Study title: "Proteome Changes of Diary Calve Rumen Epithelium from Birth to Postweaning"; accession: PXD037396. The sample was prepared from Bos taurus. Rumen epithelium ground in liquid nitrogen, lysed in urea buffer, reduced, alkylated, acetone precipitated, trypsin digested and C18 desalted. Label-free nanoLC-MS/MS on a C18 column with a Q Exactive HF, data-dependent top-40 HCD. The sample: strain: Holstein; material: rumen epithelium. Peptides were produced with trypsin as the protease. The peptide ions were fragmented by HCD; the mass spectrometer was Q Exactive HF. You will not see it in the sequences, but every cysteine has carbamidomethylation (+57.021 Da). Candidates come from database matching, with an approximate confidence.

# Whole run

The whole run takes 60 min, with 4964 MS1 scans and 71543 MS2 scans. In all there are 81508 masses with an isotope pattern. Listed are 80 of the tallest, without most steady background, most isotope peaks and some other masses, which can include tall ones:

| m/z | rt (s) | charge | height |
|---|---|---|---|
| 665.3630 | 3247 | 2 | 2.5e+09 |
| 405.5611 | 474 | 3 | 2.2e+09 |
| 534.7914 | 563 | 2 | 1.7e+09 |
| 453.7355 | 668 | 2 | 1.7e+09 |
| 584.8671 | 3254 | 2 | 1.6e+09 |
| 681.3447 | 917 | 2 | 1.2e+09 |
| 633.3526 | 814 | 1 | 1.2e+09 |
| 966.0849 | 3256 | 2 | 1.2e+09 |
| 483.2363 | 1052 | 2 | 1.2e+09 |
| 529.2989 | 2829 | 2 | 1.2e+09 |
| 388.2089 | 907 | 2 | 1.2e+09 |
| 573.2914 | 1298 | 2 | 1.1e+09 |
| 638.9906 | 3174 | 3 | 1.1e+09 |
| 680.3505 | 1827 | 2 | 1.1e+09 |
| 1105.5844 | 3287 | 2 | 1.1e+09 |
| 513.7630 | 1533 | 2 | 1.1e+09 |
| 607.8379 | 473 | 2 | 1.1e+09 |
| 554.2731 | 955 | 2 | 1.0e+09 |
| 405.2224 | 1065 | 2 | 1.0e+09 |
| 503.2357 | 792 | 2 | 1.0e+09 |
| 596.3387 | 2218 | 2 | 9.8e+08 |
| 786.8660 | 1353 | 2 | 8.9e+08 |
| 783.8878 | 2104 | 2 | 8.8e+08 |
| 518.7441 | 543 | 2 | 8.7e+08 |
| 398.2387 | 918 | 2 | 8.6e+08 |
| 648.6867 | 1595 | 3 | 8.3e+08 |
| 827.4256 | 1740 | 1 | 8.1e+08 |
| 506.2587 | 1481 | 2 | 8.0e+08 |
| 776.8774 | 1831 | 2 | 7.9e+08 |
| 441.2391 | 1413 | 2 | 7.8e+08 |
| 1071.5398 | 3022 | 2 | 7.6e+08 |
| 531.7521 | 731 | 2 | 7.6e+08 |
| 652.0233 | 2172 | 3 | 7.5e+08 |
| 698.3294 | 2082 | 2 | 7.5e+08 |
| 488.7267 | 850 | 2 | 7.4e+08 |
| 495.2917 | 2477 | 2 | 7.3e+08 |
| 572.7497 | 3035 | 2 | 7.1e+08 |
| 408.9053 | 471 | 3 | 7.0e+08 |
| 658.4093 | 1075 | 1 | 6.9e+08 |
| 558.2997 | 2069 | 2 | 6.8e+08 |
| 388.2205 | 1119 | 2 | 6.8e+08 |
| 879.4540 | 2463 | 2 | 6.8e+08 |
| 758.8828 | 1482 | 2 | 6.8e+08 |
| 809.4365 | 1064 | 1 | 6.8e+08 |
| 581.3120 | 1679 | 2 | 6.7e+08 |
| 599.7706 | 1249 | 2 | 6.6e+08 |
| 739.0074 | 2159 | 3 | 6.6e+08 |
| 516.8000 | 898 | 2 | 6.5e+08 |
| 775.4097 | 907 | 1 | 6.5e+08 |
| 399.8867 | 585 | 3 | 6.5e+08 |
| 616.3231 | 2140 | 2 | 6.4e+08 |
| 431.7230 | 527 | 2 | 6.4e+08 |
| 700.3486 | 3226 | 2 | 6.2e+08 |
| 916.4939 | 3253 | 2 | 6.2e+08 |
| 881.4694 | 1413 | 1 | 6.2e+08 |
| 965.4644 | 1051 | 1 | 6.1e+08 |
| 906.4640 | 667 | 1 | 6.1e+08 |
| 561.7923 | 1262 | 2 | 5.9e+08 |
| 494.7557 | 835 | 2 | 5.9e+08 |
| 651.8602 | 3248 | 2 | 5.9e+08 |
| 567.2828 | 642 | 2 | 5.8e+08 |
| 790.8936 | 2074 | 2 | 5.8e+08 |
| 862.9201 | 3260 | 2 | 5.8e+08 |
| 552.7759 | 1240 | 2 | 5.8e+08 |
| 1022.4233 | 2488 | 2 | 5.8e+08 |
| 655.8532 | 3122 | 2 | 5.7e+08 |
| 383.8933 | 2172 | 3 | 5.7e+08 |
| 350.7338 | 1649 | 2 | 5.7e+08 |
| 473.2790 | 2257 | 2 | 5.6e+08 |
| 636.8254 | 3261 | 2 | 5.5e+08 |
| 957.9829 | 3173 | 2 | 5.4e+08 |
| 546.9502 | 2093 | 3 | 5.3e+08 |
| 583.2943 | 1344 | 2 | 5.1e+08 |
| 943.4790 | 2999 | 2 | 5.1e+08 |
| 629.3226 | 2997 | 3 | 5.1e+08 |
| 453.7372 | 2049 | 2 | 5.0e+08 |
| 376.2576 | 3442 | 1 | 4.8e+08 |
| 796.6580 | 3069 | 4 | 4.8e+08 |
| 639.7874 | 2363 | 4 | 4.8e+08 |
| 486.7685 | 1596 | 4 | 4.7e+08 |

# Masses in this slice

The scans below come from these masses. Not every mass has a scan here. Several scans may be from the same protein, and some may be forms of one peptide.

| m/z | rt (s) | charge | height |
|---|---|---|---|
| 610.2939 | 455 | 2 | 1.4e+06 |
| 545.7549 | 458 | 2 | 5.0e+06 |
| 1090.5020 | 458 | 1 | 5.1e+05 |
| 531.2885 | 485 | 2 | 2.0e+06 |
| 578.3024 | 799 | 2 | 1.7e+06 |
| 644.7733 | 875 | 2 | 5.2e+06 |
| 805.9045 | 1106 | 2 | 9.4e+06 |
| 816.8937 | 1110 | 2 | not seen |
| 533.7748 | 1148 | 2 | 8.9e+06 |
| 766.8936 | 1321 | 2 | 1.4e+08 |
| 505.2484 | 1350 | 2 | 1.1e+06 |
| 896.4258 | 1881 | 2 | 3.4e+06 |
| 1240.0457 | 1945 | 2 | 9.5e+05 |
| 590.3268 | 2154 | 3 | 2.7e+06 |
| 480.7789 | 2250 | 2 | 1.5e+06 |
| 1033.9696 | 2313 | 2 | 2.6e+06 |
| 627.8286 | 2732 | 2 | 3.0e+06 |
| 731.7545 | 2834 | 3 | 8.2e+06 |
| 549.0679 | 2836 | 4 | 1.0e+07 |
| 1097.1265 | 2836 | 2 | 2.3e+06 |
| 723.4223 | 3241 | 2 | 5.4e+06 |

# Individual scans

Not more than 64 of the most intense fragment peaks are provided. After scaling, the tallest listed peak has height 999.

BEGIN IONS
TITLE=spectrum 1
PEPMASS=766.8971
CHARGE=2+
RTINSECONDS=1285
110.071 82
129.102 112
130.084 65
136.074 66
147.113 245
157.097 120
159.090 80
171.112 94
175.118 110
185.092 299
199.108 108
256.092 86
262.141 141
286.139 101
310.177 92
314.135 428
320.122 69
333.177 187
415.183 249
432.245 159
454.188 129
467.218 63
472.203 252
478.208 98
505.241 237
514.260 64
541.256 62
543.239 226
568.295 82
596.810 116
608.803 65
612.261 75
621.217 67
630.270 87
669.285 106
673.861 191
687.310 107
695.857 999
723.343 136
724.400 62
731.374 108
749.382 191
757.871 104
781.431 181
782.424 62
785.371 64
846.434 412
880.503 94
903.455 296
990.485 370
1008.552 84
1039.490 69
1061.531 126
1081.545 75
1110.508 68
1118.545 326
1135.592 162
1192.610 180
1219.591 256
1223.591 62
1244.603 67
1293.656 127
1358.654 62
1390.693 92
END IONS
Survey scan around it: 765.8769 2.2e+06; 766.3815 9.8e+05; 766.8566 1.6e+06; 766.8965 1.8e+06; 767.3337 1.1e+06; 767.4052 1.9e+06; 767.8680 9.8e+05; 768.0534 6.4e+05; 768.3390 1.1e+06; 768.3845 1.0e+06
Best match: AAPTGPPRPFSSGYK (0.99)
Source protein: Zinc finger protein 185 with LIM domain (ZNF185, A0A3Q1MPD6)
Fragment annotation: 129.10: y1-H2O, 130.08: y1-NH3, 136.07: Y immonium, 147.11: y1, 310.18: y2, 541.26: y5, 568.30: y10^2, 596.81: y11^2, 695.86: y13^2, 731.37: y14^2, 785.37: y7, 1118.55: y10-NH3, 1135.59: y10, 1192.61: y11, 1293.66: y12, 1390.69: y13

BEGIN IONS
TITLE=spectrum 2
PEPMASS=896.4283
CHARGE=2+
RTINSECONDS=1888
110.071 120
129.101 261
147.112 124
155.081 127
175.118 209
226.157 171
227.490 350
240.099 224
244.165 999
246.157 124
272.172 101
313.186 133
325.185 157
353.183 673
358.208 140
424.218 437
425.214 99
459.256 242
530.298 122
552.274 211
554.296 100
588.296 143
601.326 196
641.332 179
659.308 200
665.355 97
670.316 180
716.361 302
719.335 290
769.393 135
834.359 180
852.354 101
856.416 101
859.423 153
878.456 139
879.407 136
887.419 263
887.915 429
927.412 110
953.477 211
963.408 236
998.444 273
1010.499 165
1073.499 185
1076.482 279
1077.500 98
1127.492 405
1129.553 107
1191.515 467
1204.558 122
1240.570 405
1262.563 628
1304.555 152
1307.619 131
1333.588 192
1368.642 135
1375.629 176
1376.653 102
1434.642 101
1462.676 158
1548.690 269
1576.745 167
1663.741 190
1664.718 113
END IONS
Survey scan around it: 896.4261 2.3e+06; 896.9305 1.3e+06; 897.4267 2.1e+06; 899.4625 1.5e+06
Best match: KSNSLADLEDMETNPK (0.99)
Source protein: Zinc finger protein 185 with LIM domain (ZNF185, A0A3Q1MPD6)
Fragment annotation: 129.10: y1-H2O, 147.11: y1, 226.16: y2-H2O, 244.17: y2, 358.21: y3, 459.26: y4, 530.30: b5, 588.30: y5, 601.33: b6, 716.36: b7, 719.34: y6, 834.36: y7, 887.42: p-H2O^2, 887.92: p-NH3^2, 963.41: y8, 1073.50: b10, 1076.48: y9, 1191.52: y10, 1204.56: b11, 1262.56: y11, 1333.59: b12, 1375.63: y12, 1434.64: b13, 1462.68: y13, 1548.69: b14, 1576.75: y14, 1663.74: y15

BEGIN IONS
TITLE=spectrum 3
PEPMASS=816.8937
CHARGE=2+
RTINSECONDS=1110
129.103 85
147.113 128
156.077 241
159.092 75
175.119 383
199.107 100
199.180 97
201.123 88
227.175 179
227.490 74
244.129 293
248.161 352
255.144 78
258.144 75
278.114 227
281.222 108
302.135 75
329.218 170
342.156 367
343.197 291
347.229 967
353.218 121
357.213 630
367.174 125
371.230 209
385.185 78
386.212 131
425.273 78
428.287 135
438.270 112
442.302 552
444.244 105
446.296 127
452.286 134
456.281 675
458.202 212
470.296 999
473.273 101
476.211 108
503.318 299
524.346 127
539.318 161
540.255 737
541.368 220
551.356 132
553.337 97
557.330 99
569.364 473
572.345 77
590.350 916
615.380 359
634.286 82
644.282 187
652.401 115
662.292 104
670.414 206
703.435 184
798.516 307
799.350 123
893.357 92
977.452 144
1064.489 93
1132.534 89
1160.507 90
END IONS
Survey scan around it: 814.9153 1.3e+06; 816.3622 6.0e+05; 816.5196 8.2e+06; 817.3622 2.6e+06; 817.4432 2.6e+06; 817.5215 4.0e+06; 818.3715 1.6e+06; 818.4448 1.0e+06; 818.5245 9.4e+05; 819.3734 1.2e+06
Best match: VLQDDQGDPAVPTQK plus a sodium ion in place of a proton (+21.982 Da), site not determined (0.35)
Source protein: Zinc finger protein 185 with LIM domain (ZNF185, A0A3Q1MPD6), if the peptide is right
Fragment annotation: 129.10: y1-H2O, 147.11: y1, 258.14: y2-NH3, 473.27: y4, 572.35: y5, 893.36: b8, 1132.53: a11, 1160.51: b11

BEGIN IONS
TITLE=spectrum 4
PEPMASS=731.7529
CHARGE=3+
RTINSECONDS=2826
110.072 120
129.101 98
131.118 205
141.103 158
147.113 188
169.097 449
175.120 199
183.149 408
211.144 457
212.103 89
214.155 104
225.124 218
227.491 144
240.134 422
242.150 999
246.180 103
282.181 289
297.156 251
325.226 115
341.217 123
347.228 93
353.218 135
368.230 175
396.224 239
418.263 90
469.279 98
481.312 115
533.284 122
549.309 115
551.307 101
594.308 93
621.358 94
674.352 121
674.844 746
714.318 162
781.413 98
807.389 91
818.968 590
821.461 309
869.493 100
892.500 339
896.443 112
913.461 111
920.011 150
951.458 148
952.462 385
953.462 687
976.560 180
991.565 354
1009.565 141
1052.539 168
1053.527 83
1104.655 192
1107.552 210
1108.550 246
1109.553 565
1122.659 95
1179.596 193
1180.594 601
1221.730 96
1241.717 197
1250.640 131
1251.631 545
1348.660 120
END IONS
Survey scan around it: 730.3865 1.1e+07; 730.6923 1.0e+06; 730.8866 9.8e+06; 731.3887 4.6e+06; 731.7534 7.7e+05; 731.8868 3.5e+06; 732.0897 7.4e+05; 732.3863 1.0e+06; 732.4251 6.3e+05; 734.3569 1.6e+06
Best match: LQITTPGAGLHLVAPHLEGIR (0.99)
Source protein: Zinc finger protein 185 with LIM domain (ZNF185, A0A3Q1MPD6)
Fragment annotation: 110.07: H immonium, 175.12: y1, 214.16: a2, 225.12: b2-NH3, 242.15: b2, 396.22: PGAGL internal, 533.28: PGAGLH internal, 621.36: y11^2, 818.97: y16^2, 821.46: y7, 869.49: y17^2, 892.50: y8, 920.01: y18^2, 976.56: y19^2, 991.57: y9, 1104.66: y10, 1241.72: y11
Probable second peptide in the scan: LQVLGEGLLAPQPK, charge 2, m/z 731.93; its peaks: 147.11: y1, 341.22: b3, 469.28: y4, 1009.57: y10, 1122.66: y11

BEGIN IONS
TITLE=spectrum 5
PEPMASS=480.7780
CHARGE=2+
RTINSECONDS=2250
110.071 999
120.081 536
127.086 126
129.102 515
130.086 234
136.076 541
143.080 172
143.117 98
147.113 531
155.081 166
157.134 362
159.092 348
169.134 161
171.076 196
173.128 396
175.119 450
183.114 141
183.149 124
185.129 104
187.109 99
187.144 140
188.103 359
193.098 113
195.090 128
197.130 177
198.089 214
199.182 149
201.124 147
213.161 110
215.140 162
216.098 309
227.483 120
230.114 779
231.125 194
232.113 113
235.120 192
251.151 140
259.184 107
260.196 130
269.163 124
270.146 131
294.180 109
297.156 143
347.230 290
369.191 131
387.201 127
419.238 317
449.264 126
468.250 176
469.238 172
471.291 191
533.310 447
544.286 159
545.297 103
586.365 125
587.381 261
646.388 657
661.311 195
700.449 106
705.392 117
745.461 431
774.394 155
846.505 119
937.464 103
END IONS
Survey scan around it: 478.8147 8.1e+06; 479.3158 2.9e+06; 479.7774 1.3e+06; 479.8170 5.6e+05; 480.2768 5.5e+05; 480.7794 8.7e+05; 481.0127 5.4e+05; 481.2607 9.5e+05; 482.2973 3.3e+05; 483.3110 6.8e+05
Best match: NTVIWSIK (0.99)
Source protein: AP-1 complex subunit mu-2 (AP1M2, Q3SYW1)
Fragment annotation: 129.10: y1-H2O, 130.09: y1-NH3, 147.11: y1, 159.09: W immonium, 188.10: a2, 198.09: b2-H2O, 216.10: b2, 260.20: y2, 297.16: b3-H2O, 347.23: y3, 369.19: IWS-H2O internal, 387.20: IWS internal, 533.31: y4, 646.39: y5, 745.46: y6, 846.51: y7

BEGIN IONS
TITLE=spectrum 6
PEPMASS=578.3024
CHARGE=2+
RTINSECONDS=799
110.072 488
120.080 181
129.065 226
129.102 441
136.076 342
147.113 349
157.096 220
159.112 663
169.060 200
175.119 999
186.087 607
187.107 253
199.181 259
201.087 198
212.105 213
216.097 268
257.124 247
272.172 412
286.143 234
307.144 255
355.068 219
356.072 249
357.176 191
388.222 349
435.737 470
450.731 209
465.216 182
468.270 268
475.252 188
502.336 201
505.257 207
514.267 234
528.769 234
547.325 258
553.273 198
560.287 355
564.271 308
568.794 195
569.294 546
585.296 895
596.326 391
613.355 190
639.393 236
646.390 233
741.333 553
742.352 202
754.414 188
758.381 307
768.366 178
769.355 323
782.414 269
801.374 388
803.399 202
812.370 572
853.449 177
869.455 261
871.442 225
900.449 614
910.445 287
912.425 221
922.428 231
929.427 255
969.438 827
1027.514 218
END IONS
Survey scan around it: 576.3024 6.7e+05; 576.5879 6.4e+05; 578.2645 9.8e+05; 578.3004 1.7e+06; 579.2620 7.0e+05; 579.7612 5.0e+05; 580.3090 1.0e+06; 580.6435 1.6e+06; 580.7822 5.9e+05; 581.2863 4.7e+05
Best match: VGEAWQGRPR (0.99)
Source protein: Zinc finger protein 185 with LIM domain (ZNF185, A0A3Q1MPD6)
Fragment annotation: 129.10: a2, 157.10: b2, 175.12: y1, 272.17: y2, 286.14: b3, 357.18: b4, 435.74: y7^2, 468.27: y4-NH3, 528.77: y9^2, 569.29: p-H2O^2, 596.33: y5-NH3, 613.36: y5, 782.41: y6-NH3, 853.45: y7-NH3

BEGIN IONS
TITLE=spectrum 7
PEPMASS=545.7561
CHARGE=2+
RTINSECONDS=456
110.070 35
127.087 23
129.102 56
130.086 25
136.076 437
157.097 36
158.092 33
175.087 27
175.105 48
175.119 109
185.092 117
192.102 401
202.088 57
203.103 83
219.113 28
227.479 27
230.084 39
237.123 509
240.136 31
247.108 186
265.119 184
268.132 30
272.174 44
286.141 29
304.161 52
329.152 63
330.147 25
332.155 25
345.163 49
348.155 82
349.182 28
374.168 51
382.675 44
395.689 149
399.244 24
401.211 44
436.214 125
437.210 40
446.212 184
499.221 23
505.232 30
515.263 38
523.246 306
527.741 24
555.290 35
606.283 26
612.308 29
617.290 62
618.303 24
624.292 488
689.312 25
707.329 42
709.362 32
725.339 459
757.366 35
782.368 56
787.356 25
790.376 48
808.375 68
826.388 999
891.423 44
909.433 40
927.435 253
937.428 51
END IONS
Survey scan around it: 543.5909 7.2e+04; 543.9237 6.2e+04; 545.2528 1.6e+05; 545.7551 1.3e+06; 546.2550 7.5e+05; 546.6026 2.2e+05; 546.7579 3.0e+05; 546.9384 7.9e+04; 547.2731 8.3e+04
Best match: YTTTTSSSSR (0.99)
Source protein: KRT6A protein (KRT6A, A4FV94)
Fragment annotation: 136.08: Y immonium, 158.09: y1-NH3, 175.12: y1, 185.09: TT-H2O internal, 203.10: TT internal, 237.12: a2, 247.11: b2-H2O, 265.12: b2, 332.16: y3-NH3, 348.16: b3-H2O, 349.18: y3, 436.21: y4, 505.23: y5-H2O, 523.25: y5, 606.28: y6-H2O, 624.29: y6, 707.33: y7-H2O, 725.34: y7, 808.38: y8-H2O, 826.39: y8, 909.43: y9-H2O, 927.44: y9

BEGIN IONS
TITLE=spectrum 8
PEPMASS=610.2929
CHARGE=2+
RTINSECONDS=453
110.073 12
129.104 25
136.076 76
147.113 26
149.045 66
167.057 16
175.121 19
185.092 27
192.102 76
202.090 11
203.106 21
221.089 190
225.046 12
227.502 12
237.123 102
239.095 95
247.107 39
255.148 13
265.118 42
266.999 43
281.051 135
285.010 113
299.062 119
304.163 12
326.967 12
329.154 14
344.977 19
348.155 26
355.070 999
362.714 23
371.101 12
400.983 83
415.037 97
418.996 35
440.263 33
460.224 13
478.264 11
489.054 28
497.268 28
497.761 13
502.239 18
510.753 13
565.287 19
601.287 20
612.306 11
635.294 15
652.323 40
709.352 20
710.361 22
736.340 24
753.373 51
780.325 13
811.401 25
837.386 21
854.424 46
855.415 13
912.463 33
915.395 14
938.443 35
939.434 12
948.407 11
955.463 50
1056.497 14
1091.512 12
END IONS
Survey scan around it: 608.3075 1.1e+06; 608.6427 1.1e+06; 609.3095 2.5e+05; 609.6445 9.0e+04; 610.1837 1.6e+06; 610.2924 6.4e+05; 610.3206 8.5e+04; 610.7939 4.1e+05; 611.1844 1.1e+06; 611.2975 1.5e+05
Relative to scan 7, the neutral mass is about 129.07 Da heavier. Shared peaks include scan 7's b2. Shifted by that mass: that scan's y3 to 478.26 (y4 here), y4 to 565.29 (y5 here), y5 to 652.32 (y6 here), y6 to 753.37 (y7 here), y7 to 854.42 (y8 here).
Best match: YTTTTSSSSR(+0.98)K (0.70)
Source protein: KRT6A protein (KRT6A, A4FV94), if the peptide is right
Fragment annotation: 129.10: y1-H2O, 136.08: Y immonium, 147.11: y1, 237.12: a2, 247.11: b2-H2O, 265.12: b2, 348.16: b3-H2O, 478.26: y4, 565.29: y5, 601.29: p-H2O^2, 635.29: y6-NH3, 652.32: y6, 736.34: y7-NH3, 753.37: y7, 837.39: y8-NH3, 854.42: y8, 938.44: y9-NH3, 955.46: y9, 1056.50: y10

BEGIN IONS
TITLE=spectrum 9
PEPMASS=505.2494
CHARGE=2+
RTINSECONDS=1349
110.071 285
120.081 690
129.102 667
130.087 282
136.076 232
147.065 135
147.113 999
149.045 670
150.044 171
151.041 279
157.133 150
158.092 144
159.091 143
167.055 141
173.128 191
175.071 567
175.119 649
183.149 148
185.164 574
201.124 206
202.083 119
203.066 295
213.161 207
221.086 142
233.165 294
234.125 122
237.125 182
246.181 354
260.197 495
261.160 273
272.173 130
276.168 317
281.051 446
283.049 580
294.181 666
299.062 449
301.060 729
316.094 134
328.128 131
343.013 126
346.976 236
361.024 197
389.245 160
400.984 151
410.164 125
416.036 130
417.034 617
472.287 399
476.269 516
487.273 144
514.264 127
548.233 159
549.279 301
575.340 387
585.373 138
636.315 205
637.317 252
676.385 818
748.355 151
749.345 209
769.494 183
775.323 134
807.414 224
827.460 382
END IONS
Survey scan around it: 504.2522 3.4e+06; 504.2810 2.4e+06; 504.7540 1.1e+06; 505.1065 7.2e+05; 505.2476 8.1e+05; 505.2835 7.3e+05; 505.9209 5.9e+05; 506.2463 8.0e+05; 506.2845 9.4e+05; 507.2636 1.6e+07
Best match: DSMTVSELK (0.99)
Source protein: Ubiquitin-like protein ISG15 (ISG15, O02741)
Fragment annotation: 129.10: y1-H2O, 130.09: y1-NH3, 147.11: y1, 175.07: a2, 203.07: b2, 260.20: y2, 316.09: b3-H2O, 389.25: y3, 476.27: y4, 575.34: y5, 676.39: y6, 807.41: y7

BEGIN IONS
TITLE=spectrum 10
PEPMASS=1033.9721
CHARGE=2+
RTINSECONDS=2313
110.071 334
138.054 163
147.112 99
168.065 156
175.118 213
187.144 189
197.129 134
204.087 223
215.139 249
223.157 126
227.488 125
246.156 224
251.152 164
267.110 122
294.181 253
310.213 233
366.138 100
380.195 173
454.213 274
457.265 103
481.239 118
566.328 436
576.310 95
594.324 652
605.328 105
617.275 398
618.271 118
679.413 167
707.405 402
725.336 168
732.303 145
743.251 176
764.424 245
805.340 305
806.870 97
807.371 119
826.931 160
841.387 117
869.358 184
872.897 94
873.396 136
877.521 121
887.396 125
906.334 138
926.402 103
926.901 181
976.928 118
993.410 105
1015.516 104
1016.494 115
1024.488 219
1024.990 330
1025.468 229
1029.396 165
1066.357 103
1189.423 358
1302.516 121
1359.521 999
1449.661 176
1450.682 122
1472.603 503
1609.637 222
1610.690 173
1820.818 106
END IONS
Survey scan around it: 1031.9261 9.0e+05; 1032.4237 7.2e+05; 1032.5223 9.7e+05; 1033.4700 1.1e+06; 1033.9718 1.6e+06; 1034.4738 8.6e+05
Best match: ITLEHLGICCHDYCFK as its M+1 isotope (0.99)
Source protein: Zinc finger protein 185 with LIM domain (ZNF185, A0A3Q1MPD6)
Fragment annotation: 110.07: H immonium, 147.11: y1, 187.14: a2, 197.13: b2-H2O, 215.14: b2, 223.16: HL-CO internal, 251.15: HL internal, 267.11: EH internal, 294.18: y2, 310.21: b3-H2O, 380.20: LEH internal, 454.21: y3, 457.27: b4, 481.24: TLEH internal, 566.33: a5, 576.31: b5-H2O, 594.32: b5, 617.28: y4, 679.41: a6, 707.41: b6, 725.34: b12^2, 732.30: y5, 764.42: b7, 805.34: y12^2, 806.87: b13^2, 807.37: b13^2 isotope, 869.36: y6, 877.52: b8, 926.40: y14^2, 926.90: y14^2 isotope, 976.93: y15^2, 1029.40: y7, 1189.42: y8, 1302.52: y9, 1359.52: y10, 1449.66: b12, 1472.60: y11

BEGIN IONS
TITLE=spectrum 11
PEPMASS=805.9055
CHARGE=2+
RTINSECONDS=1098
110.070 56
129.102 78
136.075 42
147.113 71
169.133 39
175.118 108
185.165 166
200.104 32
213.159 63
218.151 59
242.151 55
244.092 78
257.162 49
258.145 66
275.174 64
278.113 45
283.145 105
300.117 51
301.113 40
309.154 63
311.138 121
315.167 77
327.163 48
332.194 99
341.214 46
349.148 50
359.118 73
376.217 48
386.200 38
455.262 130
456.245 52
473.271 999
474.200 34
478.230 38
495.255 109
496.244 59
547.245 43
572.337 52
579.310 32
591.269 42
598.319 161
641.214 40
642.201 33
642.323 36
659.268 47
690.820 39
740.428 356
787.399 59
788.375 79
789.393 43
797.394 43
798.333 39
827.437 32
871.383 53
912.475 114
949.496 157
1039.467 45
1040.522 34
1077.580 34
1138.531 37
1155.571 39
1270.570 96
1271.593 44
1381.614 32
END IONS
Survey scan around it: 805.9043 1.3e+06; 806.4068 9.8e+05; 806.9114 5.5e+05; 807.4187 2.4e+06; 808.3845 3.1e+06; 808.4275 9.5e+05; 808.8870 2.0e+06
Best match: VLQDDQGDPAVPTQK (0.99)
Source protein: Zinc finger protein 185 with LIM domain (ZNF185, A0A3Q1MPD6)
Fragment annotation: 129.10: y1-H2O, 147.11: y1, 185.17: a2, 213.16: b2, 242.15: LQ internal, 244.09: QD internal, 257.16: y2-H2O, 258.15: y2-NH3, 275.17: y2, 301.11: DQG internal, 309.15: PTQ-H2O internal, 327.16: PTQ internal, 341.21: b3, 359.12: QDD internal, 376.22: y3, 455.26: y4-H2O, 456.25: b4, 473.27: y4, 572.34: y5, 690.82: y13-H2O^2, 740.43: y7, 797.39: p-NH3^2, 871.38: b8, 912.48: y9, 1039.47: b10, 1040.52: y10, 1138.53: b11, 1155.57: y11, 1270.57: y12, 1381.61: y13-NH3

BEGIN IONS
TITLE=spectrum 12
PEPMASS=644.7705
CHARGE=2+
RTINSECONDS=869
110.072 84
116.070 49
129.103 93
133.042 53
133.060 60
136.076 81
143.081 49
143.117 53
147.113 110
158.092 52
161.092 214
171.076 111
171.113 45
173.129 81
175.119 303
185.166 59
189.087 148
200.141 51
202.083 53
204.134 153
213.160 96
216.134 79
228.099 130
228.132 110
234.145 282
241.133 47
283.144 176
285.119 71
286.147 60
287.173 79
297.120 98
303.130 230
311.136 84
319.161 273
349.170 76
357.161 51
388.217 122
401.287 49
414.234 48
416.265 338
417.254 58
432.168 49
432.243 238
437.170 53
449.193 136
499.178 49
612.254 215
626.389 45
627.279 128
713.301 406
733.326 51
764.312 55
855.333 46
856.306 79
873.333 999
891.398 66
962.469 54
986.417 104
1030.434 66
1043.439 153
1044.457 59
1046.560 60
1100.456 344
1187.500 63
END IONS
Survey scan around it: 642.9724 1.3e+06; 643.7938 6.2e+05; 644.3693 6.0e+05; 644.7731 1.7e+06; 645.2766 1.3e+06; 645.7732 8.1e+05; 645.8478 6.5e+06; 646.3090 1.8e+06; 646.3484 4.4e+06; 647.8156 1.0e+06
Best match: TSGGICTYCNR (0.99)
Source protein: Zinc finger protein 185 with LIM domain (ZNF185, A0A3Q1MPD6)
Fragment annotation: 133.04: C(cam) immonium, 136.08: Y immonium, 143.12: GI-CO internal, 158.09: y1-NH3, 161.09: a2, 171.08: b2-H2O, 171.11: GI internal, 175.12: y1, 189.09: b2, 202.08: SGG internal, 228.10: b3-H2O, 228.13: GGI internal, 285.12: b4-H2O, 303.13: b4, 432.17: y3-NH3, 437.17: y6^2, 449.19: y3, 612.25: y4, 713.30: y5, 856.31: y6-NH3, 873.33: y6, 986.42: y7, 1043.44: y8, 1100.46: y9, 1187.50: y10

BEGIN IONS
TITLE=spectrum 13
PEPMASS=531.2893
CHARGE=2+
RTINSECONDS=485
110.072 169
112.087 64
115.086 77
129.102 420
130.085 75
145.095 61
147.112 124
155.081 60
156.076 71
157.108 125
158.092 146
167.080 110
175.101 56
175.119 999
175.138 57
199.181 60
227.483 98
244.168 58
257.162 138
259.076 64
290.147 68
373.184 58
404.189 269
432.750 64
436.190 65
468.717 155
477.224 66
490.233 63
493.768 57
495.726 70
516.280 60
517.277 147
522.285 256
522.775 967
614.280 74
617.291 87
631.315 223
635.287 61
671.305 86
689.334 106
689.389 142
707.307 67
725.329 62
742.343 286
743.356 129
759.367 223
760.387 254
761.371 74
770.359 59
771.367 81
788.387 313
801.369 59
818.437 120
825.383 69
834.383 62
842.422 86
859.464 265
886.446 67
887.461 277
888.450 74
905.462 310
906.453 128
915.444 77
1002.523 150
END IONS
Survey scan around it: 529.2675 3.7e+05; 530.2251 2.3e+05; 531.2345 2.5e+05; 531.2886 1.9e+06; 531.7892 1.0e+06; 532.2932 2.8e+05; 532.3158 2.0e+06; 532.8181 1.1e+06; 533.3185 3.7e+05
Best match: RSEAASSVVR (0.99)
Source protein: Zinc finger protein 185 with LIM domain (ZNF185, A0A3Q1MPD6)
Fragment annotation: 112.09: R-NH3 immonium, 157.11: y1-H2O, 158.09: y1-NH3, 175.12: y1, 257.16: y2-NH3, 373.18: b3, 522.29: p-H2O^2, 522.78: p-NH3^2, 671.31: b7-H2O, 689.33: b7, 689.39: y7, 771.37: b8-NH3, 788.39: b8, 818.44: y8, 859.46: a9, 887.46: b9, 888.45: y9-NH3, 905.46: y9

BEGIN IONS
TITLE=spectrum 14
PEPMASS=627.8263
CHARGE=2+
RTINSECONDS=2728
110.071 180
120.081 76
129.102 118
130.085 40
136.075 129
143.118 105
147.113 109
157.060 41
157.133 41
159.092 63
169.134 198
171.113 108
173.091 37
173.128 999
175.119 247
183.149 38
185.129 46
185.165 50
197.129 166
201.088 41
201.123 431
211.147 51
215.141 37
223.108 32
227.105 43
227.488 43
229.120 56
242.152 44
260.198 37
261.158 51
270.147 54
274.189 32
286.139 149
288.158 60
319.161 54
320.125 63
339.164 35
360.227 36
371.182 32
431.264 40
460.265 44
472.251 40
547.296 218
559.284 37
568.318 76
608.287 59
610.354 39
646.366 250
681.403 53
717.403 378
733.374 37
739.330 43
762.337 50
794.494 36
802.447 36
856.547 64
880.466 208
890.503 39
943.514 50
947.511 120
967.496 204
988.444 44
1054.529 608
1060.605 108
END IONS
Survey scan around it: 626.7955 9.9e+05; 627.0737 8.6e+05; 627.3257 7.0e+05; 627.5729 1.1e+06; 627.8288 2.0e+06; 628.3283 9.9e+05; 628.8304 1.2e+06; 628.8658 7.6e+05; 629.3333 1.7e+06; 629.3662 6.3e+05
Best match: SLSSYAVSWVR (0.99)
Source protein: Ig-like domain-containing protein (LOC104968484, G3N188)
Fragment annotation: 136.08: Y immonium, 143.12: AV-CO internal, 159.09: W immonium, 171.11: AV internal, 173.13: a2, 175.12: y1, 201.12: b2, 270.15: b3-H2O, 274.19: y2, 288.16: b3, 460.27: y3, 472.25: VSWV internal, 547.30: y4, 646.37: y5, 717.40: y6, 880.47: y7, 967.50: y8, 1054.53: y9

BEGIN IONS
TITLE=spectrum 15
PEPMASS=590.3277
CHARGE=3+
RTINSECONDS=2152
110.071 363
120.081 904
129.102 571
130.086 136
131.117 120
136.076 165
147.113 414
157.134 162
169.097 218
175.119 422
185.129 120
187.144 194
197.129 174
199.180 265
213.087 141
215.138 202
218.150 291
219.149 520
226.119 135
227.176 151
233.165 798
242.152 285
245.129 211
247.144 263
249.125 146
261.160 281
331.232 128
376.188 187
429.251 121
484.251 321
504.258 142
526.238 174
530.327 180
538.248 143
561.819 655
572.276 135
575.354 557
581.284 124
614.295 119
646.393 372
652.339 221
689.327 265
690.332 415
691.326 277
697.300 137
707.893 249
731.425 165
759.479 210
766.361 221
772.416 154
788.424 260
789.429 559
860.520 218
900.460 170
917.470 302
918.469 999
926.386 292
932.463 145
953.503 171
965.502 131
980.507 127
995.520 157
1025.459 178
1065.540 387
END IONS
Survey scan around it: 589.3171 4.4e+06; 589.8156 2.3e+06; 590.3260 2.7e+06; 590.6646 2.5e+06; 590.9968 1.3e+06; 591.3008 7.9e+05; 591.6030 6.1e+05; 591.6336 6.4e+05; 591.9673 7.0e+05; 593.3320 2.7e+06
Best match: KNPGSPAQETLAPFIAK (0.99)
Source protein: Zinc finger protein 185 with LIM domain (ZNF185, A0A3Q1MPD6)
Fragment annotation: 120.08: F immonium, 129.10: y1-H2O, 130.09: y1-NH3, 147.11: y1, 218.15: y2, 226.12: b2-NH3, 331.23: y3, 429.25: LAPF internal, 484.25: b5, 575.35: y5, 646.39: y6, 652.34: b7, 759.48: y7, 860.52: y8

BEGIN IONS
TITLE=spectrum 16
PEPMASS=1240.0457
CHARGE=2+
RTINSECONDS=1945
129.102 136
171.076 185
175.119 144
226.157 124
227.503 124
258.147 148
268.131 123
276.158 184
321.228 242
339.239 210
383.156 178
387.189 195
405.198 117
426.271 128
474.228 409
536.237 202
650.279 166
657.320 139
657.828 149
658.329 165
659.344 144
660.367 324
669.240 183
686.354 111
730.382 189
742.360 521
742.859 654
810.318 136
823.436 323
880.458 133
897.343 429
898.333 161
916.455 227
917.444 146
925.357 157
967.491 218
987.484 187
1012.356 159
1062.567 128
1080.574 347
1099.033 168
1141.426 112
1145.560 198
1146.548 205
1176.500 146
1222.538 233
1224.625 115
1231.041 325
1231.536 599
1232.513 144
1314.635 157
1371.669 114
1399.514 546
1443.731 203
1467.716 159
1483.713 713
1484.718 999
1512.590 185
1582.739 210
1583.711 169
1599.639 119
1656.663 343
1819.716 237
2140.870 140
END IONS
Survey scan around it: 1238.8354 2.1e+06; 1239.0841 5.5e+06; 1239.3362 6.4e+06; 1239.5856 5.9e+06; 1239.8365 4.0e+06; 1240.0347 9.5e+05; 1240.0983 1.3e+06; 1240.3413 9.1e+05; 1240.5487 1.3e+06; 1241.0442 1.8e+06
Best match: KPLSSFYGSIGSNEDSCNMEEK (0.99)
Source protein: Zinc finger protein 185 with LIM domain (ZNF185, A0A3Q1MPD6)
Fragment annotation: 129.10: y1-H2O, 226.16: b2, 258.15: y2-H2O, 276.16: y2, 321.23: b3-H2O, 339.24: b3, 387.19: y3-H2O, 405.20: y3, 426.27: b4, 536.24: y4, 650.28: y5, 660.37: b6, 810.32: y6, 823.44: b7, 880.46: b8, 897.34: y7, 967.49: b9, 1012.36: y8, 1062.57: b10-H2O, 1080.57: b10, 1141.43: y9, 1224.63: b12, 1231.04: p-H2O^2, 1231.54: p-NH3^2, 1399.51: y12, 1467.72: b14, 1512.59: y13, 1582.74: b15, 1599.64: y14, 1656.66: y15, 1819.72: y16, 2140.87: y19

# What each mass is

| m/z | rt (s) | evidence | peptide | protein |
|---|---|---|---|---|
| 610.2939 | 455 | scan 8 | YTTTTSSSSR(+0.98)K (uncertain) | KRT6A, if the peptide is right |
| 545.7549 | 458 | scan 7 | YTTTTSSSSR | KRT6A |
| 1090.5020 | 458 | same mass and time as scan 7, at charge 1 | YTTTTSSSSR | KRT6A |
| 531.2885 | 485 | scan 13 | RSEAASSVVR | ZNF185 |
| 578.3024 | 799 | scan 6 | VGEAWQGRPR | ZNF185 |
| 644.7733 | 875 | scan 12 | TSGGICTYCNR | ZNF185 |
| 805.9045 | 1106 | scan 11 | VLQDDQGDPAVPTQK | ZNF185 |
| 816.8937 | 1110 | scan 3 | VLQDDQGDPAVPTQK and a sodium ion in place of a proton (+21.982 Da), position not fixed by the fragments (only a guess) | ZNF185, if the peptide is right |
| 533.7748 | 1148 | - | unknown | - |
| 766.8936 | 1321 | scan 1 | AAPTGPPRPFSSGYK | ZNF185 |
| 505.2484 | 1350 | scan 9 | DSMTVSELK | ISG15 |
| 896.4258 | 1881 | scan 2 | KSNSLADLEDMETNPK | ZNF185 |
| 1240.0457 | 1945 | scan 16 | KPLSSFYGSIGSNEDSCNMEEK | ZNF185 |
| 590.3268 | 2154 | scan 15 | KNPGSPAQETLAPFIAK | ZNF185 |
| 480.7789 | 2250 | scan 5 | NTVIWSIK | AP1M2 |
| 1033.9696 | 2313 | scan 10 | ITLEHLGICCHDYCFK as its M+1 isotope | ZNF185 |
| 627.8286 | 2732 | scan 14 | SLSSYAVSWVR | Ig-like domain-containing protein (G3N188) |
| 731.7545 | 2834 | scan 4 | LQITTPGAGLHLVAPHLEGIR | ZNF185 |
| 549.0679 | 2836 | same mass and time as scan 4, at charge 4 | LQITTPGAGLHLVAPHLEGIR | ZNF185 |
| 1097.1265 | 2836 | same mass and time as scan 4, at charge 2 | LQITTPGAGLHLVAPHLEGIR | ZNF185 |
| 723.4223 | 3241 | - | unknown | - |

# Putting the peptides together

- Scans 1, 2, 4, 6, 10, 11, 12, 13, 15 and 16: 10 peptides of Zinc finger protein 185 with LIM domain (ZNF185, A0A3Q1MPD6). These scans cover residues 125-139, 177-186, 202-218, 253-273, 387-402, 417-441, 589-610, 622-632 and 640-655 of its 687 residues. Scan 3 may belong here too.